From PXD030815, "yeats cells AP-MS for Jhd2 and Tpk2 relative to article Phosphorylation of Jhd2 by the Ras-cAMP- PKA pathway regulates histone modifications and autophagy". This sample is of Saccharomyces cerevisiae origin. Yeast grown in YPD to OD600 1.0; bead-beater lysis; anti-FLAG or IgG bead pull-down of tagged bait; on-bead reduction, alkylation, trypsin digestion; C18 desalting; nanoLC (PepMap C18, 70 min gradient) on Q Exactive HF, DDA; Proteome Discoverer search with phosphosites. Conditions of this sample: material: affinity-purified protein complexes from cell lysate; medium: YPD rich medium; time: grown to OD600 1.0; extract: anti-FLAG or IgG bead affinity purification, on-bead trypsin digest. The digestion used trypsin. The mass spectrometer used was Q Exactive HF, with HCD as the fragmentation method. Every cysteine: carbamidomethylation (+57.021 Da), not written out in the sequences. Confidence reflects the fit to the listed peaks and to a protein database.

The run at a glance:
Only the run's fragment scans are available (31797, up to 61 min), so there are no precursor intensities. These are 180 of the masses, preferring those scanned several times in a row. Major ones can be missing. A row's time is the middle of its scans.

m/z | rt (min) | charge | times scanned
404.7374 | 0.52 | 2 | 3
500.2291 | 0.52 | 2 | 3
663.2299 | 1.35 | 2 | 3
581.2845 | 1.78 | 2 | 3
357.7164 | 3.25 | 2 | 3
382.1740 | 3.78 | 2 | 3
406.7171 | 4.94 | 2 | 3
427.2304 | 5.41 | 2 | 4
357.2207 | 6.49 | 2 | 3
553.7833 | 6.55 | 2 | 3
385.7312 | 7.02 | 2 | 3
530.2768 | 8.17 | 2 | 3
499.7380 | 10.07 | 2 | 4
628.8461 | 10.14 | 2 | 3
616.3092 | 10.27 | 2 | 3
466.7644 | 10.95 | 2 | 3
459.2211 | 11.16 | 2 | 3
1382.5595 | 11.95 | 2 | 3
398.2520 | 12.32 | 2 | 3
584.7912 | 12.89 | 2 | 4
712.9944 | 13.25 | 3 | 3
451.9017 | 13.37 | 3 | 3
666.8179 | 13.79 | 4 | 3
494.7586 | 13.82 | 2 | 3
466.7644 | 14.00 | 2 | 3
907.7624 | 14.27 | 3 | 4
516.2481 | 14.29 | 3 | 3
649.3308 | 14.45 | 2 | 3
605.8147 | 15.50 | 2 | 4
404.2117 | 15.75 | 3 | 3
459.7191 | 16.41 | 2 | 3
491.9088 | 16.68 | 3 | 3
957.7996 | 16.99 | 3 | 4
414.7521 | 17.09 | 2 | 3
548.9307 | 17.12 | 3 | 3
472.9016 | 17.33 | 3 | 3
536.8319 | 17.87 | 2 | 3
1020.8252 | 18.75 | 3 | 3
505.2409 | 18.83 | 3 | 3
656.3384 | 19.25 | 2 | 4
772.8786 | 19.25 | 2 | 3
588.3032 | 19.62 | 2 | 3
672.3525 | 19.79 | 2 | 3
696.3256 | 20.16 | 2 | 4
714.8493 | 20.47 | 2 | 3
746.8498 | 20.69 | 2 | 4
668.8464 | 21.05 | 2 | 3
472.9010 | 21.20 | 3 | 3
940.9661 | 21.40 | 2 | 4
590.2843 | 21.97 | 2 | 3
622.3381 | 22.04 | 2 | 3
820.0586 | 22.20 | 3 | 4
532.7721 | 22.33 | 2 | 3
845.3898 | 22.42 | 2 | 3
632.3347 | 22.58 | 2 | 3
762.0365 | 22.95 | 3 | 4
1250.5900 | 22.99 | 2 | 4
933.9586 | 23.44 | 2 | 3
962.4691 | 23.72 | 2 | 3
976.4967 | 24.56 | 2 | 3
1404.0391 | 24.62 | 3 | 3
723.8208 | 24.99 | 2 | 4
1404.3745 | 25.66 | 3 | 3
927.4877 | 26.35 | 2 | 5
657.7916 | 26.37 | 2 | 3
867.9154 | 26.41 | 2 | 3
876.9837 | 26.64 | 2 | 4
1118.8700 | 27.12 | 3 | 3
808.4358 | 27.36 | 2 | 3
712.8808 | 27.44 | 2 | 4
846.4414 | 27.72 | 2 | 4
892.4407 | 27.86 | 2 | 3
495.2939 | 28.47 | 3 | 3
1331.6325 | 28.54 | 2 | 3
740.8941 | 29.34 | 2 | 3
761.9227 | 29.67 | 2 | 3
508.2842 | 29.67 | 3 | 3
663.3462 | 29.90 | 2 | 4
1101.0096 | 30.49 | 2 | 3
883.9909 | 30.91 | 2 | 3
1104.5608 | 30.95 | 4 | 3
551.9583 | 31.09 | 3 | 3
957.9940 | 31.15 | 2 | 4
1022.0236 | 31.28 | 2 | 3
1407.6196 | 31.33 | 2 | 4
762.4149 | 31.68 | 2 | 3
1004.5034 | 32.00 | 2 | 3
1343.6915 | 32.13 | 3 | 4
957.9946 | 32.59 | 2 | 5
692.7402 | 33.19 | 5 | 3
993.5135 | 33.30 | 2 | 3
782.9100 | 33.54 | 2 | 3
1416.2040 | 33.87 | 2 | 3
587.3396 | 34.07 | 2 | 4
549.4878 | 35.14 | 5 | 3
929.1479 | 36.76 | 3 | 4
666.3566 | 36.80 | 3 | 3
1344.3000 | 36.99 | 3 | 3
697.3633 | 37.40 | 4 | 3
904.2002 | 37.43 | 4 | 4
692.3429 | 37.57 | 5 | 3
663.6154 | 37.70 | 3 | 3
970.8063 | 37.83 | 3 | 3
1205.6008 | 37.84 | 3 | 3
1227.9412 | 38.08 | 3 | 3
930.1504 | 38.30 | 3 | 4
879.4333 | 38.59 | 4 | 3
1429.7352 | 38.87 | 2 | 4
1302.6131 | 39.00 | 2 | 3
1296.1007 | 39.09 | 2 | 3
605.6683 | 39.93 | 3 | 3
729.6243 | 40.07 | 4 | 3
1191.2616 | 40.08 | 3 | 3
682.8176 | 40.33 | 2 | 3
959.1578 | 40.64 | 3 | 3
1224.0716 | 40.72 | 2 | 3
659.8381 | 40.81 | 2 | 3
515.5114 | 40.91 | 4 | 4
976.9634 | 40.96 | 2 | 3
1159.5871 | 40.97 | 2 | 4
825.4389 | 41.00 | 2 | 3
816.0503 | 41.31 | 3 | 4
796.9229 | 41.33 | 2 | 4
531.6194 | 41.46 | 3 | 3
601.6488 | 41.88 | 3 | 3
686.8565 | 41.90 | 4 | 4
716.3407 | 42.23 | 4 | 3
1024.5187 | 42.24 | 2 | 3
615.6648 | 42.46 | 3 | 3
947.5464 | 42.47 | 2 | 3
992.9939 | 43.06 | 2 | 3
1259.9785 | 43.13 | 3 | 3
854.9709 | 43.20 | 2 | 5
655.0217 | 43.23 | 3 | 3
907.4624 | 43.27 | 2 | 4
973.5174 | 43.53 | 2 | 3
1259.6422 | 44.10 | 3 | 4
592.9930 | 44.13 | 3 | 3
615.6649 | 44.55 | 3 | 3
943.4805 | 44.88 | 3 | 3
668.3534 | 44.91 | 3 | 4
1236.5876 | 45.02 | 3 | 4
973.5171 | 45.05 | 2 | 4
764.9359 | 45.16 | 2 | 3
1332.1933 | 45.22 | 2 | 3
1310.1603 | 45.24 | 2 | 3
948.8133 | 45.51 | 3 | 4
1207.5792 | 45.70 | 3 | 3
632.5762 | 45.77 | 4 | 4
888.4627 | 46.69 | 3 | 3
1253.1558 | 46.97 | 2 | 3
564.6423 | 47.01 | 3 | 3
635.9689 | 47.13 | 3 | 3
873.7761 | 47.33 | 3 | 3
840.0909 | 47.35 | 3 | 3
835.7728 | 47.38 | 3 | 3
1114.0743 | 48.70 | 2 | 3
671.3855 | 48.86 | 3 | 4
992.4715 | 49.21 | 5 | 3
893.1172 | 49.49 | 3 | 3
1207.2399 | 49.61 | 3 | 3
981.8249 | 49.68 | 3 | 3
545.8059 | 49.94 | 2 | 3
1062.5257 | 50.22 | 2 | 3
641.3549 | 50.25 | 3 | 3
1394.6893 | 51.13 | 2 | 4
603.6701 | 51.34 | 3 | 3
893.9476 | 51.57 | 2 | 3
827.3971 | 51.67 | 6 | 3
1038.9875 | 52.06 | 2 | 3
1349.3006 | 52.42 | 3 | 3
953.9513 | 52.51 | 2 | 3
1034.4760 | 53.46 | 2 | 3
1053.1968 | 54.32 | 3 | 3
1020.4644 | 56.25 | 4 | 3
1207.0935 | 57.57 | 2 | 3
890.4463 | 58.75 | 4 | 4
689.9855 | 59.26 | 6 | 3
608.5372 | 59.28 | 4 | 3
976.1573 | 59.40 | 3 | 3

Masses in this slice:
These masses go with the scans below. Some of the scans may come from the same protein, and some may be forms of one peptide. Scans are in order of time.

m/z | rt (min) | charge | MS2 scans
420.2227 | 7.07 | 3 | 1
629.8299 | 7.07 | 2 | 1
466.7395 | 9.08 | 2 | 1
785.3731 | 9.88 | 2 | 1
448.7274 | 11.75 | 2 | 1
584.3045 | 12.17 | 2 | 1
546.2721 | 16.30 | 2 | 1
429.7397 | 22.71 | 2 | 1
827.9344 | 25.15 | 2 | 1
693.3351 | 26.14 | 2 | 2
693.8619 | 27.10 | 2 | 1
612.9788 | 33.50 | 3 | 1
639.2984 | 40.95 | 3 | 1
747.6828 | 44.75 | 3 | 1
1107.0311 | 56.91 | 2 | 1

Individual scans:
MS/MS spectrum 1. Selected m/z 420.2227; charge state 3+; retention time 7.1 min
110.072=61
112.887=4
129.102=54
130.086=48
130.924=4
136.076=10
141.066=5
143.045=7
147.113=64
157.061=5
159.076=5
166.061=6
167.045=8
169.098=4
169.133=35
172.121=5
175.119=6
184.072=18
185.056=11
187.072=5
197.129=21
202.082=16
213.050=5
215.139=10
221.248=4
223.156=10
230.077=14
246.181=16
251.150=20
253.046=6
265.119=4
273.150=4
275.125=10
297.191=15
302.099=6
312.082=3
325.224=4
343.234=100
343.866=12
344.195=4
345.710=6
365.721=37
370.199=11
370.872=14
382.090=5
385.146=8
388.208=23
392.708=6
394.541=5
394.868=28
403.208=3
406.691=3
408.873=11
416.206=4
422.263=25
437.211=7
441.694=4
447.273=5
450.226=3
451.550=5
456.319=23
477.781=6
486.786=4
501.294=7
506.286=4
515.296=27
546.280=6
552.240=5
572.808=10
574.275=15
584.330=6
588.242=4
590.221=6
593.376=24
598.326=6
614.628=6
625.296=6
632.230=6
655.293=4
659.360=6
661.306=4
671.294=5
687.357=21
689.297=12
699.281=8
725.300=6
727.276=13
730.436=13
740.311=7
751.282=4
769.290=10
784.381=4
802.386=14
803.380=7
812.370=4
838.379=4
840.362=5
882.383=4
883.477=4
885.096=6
Labelled peaks:
343.234	y3
147.113	y1
110.072	imm H
129.102	y1-18
130.086	y1-17
365.721	y6^2
169.133	int. PV-28
515.296	y9^2
422.263	y7^2
593.376	y5
456.319	y4
388.208	int. IHH
197.129	int. PV
251.150	int. IH
246.181	y2
202.082	a2
297.191	y5^2
230.077	b2
730.436	y6
343.866	y9^3
275.125	int. HH
572.808	y10^2
223.156	int. IH-28
501.294	int. IHHI
437.211	int. GEIH
477.781	y8-18^2
302.099	int. DGE
172.121	y3^2
447.273	int. HIPV
187.072	int. GE
213.050	b2-17
159.076	int. GE-28
486.786	y8^2
325.224	y3-18
506.286	y9-18^2
Assignment: NDGEIHHIPVK 99%

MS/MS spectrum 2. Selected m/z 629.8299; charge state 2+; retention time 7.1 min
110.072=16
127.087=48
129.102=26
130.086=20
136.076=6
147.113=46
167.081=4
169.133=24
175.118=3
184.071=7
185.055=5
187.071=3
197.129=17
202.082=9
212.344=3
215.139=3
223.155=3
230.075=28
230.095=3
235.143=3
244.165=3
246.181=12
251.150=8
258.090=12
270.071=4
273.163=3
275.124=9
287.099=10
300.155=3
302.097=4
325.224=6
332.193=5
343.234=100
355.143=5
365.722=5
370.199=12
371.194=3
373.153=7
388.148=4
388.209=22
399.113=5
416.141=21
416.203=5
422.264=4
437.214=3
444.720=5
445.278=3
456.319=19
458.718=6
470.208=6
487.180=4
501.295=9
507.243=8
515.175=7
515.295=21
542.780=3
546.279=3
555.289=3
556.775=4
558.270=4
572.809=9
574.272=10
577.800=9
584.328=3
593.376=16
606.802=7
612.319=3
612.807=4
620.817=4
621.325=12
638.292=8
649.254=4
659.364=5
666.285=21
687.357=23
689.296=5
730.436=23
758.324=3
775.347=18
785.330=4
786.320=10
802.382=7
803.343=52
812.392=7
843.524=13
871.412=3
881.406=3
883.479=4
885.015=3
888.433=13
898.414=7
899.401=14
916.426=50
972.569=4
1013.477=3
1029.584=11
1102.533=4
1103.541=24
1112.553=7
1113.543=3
Same neutral mass as scan 1, in a different charge state and at about the same time. The peaks in common include scan 1's y3, y4, y5, y6, y6^2, y7^2, y9^2 and y10^2.
Labelled peaks:
343.234	y3
803.343	b7
916.426	b8
147.113	y1
230.075	b2
129.102	y1-18
169.133	int. PV-28
730.436	y6
388.209	int. IHH
515.295	y9^2
416.141	b4
666.285	b6
130.086	y1-17
456.319	y4
775.347	a7
197.129	int. PV
593.376	y5
110.072	imm H
899.401	b8-17
843.524	y7
888.433	a8
246.181	y2
1029.584	y9
287.099	b3
786.320	b7-17
275.124	int. HH
202.082	a2
501.295	int. IHHI
572.809	y10^2
507.243	b9^2
251.150	int. IH
638.292	a6
898.414	b8-18
1112.553	b10
458.718	b8^2
325.224	y3-18
399.113	b4-17
365.722	y6^2
422.264	y7^2
649.254	b6-17
302.097	int. DGE
556.775	b10^2
785.330	b7-18
972.569	y8
270.071	b3-17
388.148	a4
187.071	int. GE
300.155	int. GEI
223.155	int. IH-28
437.214	int. GEIH
1013.477	b9
Assignment: NDGEIHHIPVK 99%

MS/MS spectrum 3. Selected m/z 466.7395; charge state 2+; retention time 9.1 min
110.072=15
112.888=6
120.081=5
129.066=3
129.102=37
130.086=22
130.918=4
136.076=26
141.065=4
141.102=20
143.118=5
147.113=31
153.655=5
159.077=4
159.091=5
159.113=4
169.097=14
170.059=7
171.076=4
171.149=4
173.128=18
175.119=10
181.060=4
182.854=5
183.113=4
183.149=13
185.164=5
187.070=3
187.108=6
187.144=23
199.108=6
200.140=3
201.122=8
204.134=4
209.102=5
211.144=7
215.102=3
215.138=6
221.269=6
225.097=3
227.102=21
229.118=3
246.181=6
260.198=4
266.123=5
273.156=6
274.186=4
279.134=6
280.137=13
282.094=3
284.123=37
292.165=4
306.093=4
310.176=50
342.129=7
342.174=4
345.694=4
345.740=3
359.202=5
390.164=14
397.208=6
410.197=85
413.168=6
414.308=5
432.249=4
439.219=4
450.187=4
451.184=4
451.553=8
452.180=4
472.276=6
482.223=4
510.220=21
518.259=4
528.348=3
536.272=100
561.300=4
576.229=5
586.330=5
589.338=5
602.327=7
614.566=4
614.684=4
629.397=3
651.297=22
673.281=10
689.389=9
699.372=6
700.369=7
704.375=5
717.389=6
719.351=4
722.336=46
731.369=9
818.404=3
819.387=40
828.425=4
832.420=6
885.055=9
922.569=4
Labelled peaks:
536.272	y4
410.197	y7^2
310.176	y2
722.336	y6
819.387	y7
129.102	y1-18
284.123	int. PAD
147.113	y1
136.076	imm Y
130.086	y1-17
651.297	y5
510.220	int. PADPE
227.102	int. PE
141.102	int. PA-28
390.164	int. PEY
169.097	int. PA
183.149	a2
673.281	int. PADPEY
211.144	b2
342.129	int. DPE
413.168	int. ADPE
199.108	int. PE-28
397.208	b4
518.259	y4-18
292.165	y2-18
159.077	int. AD-28
439.219	y3
187.070	int. AD
Assignment: LPADPEYK 99%

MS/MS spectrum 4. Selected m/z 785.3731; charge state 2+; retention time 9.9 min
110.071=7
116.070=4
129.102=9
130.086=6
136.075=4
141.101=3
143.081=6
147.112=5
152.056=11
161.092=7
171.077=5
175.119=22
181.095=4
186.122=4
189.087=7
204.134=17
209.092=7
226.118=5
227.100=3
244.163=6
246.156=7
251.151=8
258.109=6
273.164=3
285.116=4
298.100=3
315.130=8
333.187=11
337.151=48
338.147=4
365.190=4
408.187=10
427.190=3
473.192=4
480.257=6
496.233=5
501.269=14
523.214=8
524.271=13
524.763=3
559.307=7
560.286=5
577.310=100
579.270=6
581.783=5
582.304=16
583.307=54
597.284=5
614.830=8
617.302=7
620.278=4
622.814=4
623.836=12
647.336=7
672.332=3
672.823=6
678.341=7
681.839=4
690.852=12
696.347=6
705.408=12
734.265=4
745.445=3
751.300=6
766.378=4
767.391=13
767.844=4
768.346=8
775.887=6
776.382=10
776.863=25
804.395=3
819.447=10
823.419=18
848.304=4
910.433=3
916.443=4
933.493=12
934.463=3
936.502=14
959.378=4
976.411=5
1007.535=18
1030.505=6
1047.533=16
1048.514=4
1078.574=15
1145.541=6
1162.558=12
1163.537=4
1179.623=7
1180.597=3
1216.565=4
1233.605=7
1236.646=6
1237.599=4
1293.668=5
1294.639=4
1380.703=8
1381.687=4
Labelled peaks:
577.310	y5
337.151	b3
776.863	prec-17^2
175.119	y1
1047.533	y9
524.271	y9^2
1162.558	y10
705.408	y6
933.493	y8
333.187	y3
819.447	y7
408.187	b4
523.214	b5
315.130	int. QAD
209.092	b2
1233.605	y11
617.302	y11^2
246.156	y2
1145.541	y10-17
1030.505	y9-17
480.257	y4
751.300	b7
672.823	y12-17^2
976.411	b9-17
581.783	y10^2
560.286	y5-17
226.118	int. PQ
1216.565	y11-17
181.095	a2
672.332	y12-18^2
Assignment: (-17.03)-QPQADNNNKPFSAR 99%

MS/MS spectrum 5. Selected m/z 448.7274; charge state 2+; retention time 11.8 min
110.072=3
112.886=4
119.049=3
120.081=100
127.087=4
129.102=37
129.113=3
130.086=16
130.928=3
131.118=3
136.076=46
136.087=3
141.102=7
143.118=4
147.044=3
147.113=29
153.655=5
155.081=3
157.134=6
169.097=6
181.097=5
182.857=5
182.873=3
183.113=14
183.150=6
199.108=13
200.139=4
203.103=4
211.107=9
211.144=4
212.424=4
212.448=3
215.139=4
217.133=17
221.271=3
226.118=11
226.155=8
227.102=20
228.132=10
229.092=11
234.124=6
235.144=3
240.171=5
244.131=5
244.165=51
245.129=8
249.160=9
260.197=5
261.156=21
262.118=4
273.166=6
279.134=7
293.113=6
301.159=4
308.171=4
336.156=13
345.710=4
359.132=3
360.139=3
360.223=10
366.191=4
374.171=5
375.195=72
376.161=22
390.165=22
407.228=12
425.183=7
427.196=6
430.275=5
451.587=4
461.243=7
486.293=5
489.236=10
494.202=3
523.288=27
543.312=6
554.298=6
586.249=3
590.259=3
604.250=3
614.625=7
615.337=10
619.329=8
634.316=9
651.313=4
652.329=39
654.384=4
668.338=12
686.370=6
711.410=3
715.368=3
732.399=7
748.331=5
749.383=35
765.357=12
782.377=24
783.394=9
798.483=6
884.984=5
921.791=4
Labelled peaks:
120.081	imm F
375.195	y6^2
136.076	imm Y
652.329	y5
129.102	y1-18
749.383	y6
147.113	y1
523.288	y4
390.165	int. PEY
261.156	y2
227.102	int. PE
217.133	a2
130.086	y1-17
199.108	int. PE-28
489.236	int. PEYV
360.223	y3
634.316	y5-18
245.129	b2
293.113	int. EY
244.131	y2-17
374.171	b3
366.191	y6-18^2
Assignment: FPEYVNK 99%

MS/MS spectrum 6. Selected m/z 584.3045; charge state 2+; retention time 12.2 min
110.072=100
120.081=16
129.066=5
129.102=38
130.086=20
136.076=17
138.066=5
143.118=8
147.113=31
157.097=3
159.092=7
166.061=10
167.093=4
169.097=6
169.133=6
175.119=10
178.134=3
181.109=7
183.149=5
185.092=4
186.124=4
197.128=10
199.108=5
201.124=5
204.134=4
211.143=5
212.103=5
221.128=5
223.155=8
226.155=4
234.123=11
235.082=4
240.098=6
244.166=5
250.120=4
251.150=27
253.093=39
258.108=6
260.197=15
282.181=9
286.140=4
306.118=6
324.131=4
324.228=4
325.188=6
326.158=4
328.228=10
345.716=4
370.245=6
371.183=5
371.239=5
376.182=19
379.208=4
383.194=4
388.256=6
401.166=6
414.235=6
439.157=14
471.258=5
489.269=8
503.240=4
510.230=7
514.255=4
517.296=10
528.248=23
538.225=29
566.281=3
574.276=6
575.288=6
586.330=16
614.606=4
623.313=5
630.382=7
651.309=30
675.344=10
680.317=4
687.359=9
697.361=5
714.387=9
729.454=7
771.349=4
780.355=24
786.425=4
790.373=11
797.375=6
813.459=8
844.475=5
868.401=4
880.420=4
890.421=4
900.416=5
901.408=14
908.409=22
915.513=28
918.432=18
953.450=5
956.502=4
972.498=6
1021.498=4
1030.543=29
Labelled peaks:
110.072	imm H
253.093	b2
129.102	y1-18
147.113	y1
651.309	b6
538.225	b5
1030.543	y9
915.513	y8
780.355	b7
908.409	b8
130.086	y1-17
260.197	y2
439.157	b4
517.296	y4
630.382	y5
729.454	y6
510.230	a5
258.108	int. EQ
401.166	int. DADV
388.256	y3
240.098	int. EQ-18
306.118	b3-18
370.245	y3-18
844.475	y7
623.313	a6
1021.498	b9
324.131	b3
880.420	a8
286.140	int. ADV
235.082	b2-18
326.158	b6^2
Assignment: HDADVIEQIK 99%

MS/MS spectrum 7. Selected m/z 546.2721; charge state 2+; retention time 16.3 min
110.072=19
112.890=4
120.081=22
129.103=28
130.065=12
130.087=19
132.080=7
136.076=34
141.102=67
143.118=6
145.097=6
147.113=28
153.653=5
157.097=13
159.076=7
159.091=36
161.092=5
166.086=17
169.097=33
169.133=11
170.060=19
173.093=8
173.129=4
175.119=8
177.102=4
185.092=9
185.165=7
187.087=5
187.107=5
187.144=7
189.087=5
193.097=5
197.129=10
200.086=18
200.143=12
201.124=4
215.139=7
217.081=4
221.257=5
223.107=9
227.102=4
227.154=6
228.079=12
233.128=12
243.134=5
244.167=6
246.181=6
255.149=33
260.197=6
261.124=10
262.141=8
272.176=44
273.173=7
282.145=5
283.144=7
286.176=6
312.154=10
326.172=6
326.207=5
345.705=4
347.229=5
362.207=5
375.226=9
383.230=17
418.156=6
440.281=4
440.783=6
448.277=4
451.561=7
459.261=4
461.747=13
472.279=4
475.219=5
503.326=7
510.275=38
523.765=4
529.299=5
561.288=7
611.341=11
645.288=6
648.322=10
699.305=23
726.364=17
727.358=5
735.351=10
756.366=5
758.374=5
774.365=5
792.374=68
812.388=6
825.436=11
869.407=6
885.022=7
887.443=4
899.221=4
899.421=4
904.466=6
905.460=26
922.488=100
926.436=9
Labelled peaks:
792.374	y8
272.176	a2
159.091	imm W
129.103	y1-18
147.113	y1
905.460	y9
699.305	b7-18
130.087	y1-17
648.322	y6
735.351	y7
375.226	y3
262.141	y2
561.288	y5
812.388	b8-18
774.365	y8-18
887.443	y9-18
Assignment: WLGSSGEIDK 99%

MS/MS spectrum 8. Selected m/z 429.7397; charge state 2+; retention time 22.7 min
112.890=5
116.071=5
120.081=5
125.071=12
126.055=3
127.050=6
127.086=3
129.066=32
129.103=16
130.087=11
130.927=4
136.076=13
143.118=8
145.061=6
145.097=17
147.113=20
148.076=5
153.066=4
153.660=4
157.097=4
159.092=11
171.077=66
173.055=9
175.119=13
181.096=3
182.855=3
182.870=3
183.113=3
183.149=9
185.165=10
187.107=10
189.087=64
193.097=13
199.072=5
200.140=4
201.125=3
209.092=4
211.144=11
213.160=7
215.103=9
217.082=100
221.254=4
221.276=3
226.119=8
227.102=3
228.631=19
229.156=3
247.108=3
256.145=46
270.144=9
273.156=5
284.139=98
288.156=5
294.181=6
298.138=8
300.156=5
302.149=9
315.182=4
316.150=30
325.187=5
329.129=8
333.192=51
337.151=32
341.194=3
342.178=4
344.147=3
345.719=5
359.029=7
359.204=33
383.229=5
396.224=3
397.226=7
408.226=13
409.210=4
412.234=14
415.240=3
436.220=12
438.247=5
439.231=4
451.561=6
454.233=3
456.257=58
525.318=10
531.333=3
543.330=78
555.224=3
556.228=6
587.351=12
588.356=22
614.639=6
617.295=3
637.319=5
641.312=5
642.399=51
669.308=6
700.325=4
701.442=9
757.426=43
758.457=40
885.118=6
Labelled peaks:
217.082	b2
543.330	y4
189.087	a2
333.192	y2
642.399	y5
757.426	y6
316.150	b3
147.113	y1
129.103	y1-18
412.234	y3-18
130.087	y1-17
159.092	imm W
525.318	y4-18
298.138	b3-18
397.226	int. LPW
199.072	b2-18
288.156	a3
315.182	y2-18
Assignment: TDVLPWK 95%

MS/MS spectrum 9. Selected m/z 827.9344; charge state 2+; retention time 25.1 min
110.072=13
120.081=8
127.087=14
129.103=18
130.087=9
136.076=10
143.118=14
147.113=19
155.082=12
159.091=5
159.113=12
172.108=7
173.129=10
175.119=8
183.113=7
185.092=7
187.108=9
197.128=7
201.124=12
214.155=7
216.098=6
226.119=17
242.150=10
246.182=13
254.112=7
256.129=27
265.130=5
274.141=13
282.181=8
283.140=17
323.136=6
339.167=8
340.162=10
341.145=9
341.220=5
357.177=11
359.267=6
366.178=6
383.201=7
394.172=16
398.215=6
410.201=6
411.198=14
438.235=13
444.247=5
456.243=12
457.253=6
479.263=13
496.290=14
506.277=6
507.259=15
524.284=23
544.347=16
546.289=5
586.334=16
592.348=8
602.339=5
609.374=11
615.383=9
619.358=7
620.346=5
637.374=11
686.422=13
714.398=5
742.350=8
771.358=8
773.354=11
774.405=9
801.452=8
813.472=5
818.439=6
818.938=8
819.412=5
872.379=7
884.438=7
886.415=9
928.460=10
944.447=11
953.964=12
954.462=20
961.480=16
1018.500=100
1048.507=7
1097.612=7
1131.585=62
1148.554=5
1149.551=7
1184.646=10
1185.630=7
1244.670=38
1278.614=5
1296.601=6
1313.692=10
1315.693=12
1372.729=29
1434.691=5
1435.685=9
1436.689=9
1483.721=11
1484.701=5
Labelled peaks:
1018.500	y10
1131.585	y11
1244.670	y12
1372.729	y14
524.284	b6
147.113	y1
129.103	y1-18
283.140	b3
226.119	int. PQ
961.480	y9
544.347	y5
394.172	b5-17
507.259	b6-17
127.087	a2
411.198	b5
496.290	a6
686.422	y7
246.182	y2
155.082	b2
637.374	b7
609.374	a7
944.447	y9-17
242.150	int. QI
340.162	b4
130.087	y1-17
615.383	y6
801.452	y8
383.201	a5
214.155	int. QI-28
619.358	b7-18
323.136	b4-17
359.267	y3
506.277	b6-18
1296.601	b14
341.220	int. QIV
265.130	b3-18
620.346	b7-17
Assignment: GPQGALLGCDAAGQIVK 99%

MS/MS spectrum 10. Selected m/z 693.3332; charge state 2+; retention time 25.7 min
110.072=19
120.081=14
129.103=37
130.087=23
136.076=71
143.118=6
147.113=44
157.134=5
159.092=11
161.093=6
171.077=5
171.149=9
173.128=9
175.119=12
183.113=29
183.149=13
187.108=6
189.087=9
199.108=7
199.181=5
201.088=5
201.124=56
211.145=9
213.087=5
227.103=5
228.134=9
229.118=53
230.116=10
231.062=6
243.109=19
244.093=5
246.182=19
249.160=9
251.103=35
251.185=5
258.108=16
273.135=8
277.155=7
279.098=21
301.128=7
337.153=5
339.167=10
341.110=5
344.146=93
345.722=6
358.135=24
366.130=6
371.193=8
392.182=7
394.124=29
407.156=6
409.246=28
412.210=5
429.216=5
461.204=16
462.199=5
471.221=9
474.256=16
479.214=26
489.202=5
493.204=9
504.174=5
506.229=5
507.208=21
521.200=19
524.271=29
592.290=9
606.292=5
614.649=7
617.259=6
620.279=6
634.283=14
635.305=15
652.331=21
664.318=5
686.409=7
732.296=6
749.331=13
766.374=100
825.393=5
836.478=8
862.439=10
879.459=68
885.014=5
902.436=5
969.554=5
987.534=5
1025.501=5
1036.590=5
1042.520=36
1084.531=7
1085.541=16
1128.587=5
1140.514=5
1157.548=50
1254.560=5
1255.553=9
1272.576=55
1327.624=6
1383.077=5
Labelled peaks:
766.374	y6
344.146	b3
136.076	imm Y
879.459	y7
201.124	a2
1272.576	y10
229.118	b2
1157.548	y9
147.113	y1
129.103	y1-18
1042.520	y8
251.103	int. DY-28
524.271	y4
394.124	int. DDY
409.246	y3
479.214	a4
358.135	int. NQD
130.087	y1-17
507.208	b4
279.098	int. DY
652.331	y5
243.109	int. NQ
521.200	int. NQDY
246.182	y2
635.305	y5-17
862.439	y7-17
249.160	int. YL-28
228.134	int. LN
471.221	int. LNQD
1255.553	y10-17
392.182	int. DYL
277.155	int. YL
231.062	int. DD
407.156	int. QDY
1140.514	y9-17
244.093	int. QD
506.229	int. DYLN
489.202	b4-18
1025.501	y8-17
1254.560	y10-18
Assignment: IDDYLNQDYVK 99%

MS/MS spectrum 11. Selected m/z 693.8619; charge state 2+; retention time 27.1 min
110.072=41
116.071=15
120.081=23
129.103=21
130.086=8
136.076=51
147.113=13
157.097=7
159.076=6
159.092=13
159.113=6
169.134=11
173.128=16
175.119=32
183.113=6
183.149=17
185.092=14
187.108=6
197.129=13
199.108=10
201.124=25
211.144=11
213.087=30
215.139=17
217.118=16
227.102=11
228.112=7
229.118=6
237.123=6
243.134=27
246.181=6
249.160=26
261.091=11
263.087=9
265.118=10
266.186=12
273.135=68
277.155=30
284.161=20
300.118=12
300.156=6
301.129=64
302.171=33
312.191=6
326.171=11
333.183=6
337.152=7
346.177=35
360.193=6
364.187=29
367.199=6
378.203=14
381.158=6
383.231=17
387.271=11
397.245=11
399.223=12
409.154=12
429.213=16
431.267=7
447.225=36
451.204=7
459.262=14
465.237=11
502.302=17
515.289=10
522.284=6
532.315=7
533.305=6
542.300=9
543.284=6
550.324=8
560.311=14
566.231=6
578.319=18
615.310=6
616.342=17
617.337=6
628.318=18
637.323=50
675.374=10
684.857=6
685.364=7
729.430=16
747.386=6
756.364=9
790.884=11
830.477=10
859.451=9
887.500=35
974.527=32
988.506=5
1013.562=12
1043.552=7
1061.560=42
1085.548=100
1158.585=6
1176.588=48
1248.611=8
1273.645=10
Labelled peaks:
637.323	y12^2
1176.588	y11
1061.560	y10
887.500	y8
974.527	y9
175.119	y1
628.318	y12-18^2
183.149	a2
616.342	y5
502.302	y4
729.430	y6
300.118	int. PDS
387.271	y3
211.144	b2
326.171	b3
830.477	y7
1273.645	y12
1043.552	y10-18
685.364	prec-18^2 M+1
684.857	prec-18^2
1158.585	y11-18
522.284	y10-18^2
Assignment: LPDSSGTINDVLR 99%

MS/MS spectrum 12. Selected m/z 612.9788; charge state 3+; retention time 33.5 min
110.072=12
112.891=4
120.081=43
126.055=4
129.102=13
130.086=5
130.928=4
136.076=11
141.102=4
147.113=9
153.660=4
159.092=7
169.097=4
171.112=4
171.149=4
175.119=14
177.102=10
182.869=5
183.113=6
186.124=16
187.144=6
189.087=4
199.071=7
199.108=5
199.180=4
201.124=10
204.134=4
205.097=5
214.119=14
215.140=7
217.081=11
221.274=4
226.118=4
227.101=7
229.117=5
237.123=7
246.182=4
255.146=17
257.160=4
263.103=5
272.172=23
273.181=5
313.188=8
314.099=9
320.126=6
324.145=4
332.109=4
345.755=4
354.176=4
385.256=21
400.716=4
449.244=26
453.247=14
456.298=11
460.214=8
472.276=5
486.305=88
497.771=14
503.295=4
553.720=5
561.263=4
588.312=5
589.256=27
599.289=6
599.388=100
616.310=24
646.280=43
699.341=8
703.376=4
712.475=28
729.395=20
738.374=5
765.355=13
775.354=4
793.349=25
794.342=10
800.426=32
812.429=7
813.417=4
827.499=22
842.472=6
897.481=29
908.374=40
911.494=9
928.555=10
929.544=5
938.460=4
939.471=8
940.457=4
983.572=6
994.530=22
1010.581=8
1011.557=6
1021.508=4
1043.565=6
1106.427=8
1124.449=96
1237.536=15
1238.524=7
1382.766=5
Labelled peaks:
599.388	y5
1124.449	b10
486.305	y4
120.081	imm F
646.280	b6
908.374	b8
712.475	y6
589.256	b5
793.349	b7
272.172	y2
827.499	y7
385.256	y3
255.146	y2-17
1237.536	b11
175.119	y1
765.355	a7
217.081	int. DT
177.102	int. GF-28
928.555	y8
201.124	int. DI-28
314.099	int. DTD-18
1106.427	b10-18
460.214	b4
199.071	int. DT-18
215.140	int. IT
1043.565	y9
187.144	int. IT-28
320.126	int. GFD
229.117	int. DI
553.720	b10-18^2
263.103	int. FD
205.097	int. GF
189.087	int. ST
332.109	int. DTD
561.263	a5
Assignment: RDSTEGFDTDIITLPR with an M+1 precursor 99%

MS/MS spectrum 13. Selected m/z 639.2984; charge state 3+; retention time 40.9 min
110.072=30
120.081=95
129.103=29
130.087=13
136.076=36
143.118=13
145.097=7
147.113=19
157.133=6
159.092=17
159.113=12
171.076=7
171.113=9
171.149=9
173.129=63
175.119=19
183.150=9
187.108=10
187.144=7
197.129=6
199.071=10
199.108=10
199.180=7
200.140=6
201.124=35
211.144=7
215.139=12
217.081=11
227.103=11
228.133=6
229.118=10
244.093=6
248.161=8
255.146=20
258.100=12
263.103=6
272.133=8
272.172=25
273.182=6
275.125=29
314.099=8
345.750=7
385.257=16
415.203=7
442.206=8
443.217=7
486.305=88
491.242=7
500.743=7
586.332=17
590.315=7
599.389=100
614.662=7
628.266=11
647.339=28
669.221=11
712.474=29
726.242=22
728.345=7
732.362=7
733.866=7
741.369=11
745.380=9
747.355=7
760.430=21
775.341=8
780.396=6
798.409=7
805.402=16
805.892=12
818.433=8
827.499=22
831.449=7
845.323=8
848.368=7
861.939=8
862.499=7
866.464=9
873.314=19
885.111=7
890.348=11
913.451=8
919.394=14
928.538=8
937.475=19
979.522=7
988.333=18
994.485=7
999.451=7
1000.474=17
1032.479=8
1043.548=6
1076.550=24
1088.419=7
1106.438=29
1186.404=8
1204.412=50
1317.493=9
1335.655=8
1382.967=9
Labelled peaks:
599.389	y5
120.081	imm F
486.305	y4
1204.412	b10
201.124	int. DI-28
712.474	y6
1106.438	b10-98
272.172	y2
726.242	b6
827.499	y7
255.146	y2-17
175.119	y1
873.314	b7
988.333	b8
385.257	y3
215.139	int. IT
890.348	b8-98
628.266	b6-98
217.081	int. DT
669.221	b5
199.071	int. DT-18
229.118	int. DI
183.150	int. LP-28
1317.493	b11
442.206	b4-98
272.133	b2
775.341	b7-98
845.323	a7
928.538	y8
1186.404	b10-18
187.144	int. IT-28
211.144	int. LP
263.103	int. FD
197.129	int. IT-18
Assignment: RDS(+79.97)TEGFDTDIITLPR 85%; RDST(+79.97)EGFDTDIITLPR 15%
The site of the modification is ambiguous.

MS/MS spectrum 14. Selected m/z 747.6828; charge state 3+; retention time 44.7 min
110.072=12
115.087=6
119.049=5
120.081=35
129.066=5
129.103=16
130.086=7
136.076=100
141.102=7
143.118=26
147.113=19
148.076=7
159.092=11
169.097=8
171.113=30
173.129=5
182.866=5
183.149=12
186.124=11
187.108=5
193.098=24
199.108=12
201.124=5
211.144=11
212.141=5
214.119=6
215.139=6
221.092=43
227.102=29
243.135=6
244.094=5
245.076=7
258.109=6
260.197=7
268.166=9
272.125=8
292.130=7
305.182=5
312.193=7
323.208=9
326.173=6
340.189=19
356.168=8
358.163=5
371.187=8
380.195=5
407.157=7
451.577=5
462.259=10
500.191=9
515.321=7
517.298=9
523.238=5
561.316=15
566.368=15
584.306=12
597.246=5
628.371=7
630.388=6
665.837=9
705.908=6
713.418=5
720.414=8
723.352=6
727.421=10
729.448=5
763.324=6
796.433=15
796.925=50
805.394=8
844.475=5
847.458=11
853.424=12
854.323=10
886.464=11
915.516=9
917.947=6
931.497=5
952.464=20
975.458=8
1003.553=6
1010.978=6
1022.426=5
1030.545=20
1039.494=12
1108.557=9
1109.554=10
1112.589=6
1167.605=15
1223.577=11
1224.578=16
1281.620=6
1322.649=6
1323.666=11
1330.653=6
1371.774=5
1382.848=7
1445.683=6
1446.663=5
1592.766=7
Against scan 6, this peptide measures about 1073.43 Da heavier. Shared peaks include that scan's y1, y2, y4, y5, y6, y7, y8 and y9.
Labelled peaks:
136.076	imm Y
221.092	b2
120.081	imm F
193.098	a2
1030.545	y9
147.113	y1
129.103	y1-18
1167.605	y10
584.306	y10^2
110.072	imm H
853.424	y14^2
1039.494	y18^2
915.516	y8
517.298	y4
665.837	y11^2
975.458	y16^2
130.086	y1-17
292.130	b3
260.197	y2
1592.766	y13
407.157	b4
1330.653	y11
723.352	y12^2
1010.978	y17^2
630.388	y5
917.947	y15^2
1445.683	y12
729.448	y6
358.163	int. DEL
244.094	int. GAD
844.475	y7
597.246	b10-18^2
Assignment: YGADELFDYHDADVIEQIK 99%

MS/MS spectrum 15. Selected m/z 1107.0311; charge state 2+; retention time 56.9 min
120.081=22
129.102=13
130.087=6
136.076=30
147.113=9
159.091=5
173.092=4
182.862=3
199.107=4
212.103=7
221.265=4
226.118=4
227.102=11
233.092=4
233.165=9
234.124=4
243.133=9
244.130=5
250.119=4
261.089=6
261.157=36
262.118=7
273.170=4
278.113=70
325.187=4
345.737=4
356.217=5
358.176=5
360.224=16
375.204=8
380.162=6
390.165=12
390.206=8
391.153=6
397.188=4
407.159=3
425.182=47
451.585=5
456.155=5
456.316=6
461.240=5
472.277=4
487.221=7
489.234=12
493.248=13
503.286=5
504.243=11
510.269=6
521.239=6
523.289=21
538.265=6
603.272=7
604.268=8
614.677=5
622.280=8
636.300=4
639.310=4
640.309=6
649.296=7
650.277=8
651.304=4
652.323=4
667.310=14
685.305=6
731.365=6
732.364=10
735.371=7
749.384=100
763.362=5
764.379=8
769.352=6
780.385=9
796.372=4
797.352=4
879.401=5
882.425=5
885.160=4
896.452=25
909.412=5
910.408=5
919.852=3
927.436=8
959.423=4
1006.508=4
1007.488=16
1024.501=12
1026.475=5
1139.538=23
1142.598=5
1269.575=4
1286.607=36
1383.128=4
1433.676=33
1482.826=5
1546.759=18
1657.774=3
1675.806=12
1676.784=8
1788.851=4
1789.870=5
Against scan 5, this peptide measures about 1316.61 Da heavier. Shared peaks include scan 5's y1, y2, y3, y4 and y6.
Labelled peaks:
749.384	y6
278.113	b2
425.182	b3
261.157	y2
1286.607	y10
1433.676	y11
136.076	imm Y
896.452	y7
1139.538	y9
120.081	imm F
523.289	y4
1546.759	y12
360.224	y3
1007.488	y8-17
667.310	b5
129.102	y1-18
489.234	int. PEYV
1024.501	y8
1675.806	y13
390.165	int. PEY
227.102	int. PE
504.243	y8-17^2
732.364	y6-17
147.113	y1
243.133	int. LE
375.204	int. NFL
650.277	b5-17
649.296	b5-18
262.118	int. NF
130.087	y1-17
261.089	b2-17
538.265	b4
521.239	b4-17
510.269	a4
763.362	b6-17
356.217	int. LEL
244.130	y2-17
503.286	int. FLEL
639.310	a5
1006.508	y8-18
1269.575	y10-17
397.188	a3
199.107	int. PE-28
234.124	int. NF-28
250.119	a2
Assignment: YNFLELFFDQFPEYVNK 99%

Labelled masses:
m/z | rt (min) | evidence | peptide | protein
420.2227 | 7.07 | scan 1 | NDGEIHHIPVK | YNL134C
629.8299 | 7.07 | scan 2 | NDGEIHHIPVK | YNL134C
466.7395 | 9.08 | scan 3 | LPADPEYK | YNL134C
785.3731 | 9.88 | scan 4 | (-17.03)-QPQADNNNKPFSAR | FBP1
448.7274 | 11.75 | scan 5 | FPEYVNK | PRC1
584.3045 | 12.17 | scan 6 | HDADVIEQIK | YNL134C
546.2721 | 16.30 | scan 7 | WLGSSGEIDK | FBP1
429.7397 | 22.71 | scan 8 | TDVLPWK | PRC1
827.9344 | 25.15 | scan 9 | GPQGALLGCDAAGQIVK | YNL134C
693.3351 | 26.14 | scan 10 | IDDYLNQDYVK | PRC1
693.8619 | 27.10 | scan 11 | LPDSSGTINDVLR | FBP1
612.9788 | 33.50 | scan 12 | RDSTEGFDTDIITLPR with an M+1 precursor | FBP1
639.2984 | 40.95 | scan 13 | RDS(+79.97)TEGFDTDIITLPR (site uncertain) | FBP1
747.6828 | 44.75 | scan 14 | YGADELFDYHDADVIEQIK | YNL134C
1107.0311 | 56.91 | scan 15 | YNFLELFFDQFPEYVNK | PRC1

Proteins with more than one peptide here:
- Scans 1, 2, 3, 6, 9 and 14: 5 peptides of Uncharacterized protein YNL134C (YNL134C, P53912). These scans cover residues 57-73, 219-237, 313-320 and 335-345 of its 376 residues.
- Scans 4, 7, 11, 12 and 13: 4 peptides of Fructose-1,6-bisphosphatase (FBP1, P09201). These scans cover residues 10-25, 152-164, 242-255 and 330-339 of its 348 residues.
- Scans 5, 8, 10 and 15: 4 peptides of Carboxypeptidase Y (PRC1, P00729). These scans cover residues 231-247, 386-396 and 461-467 of its 532 residues.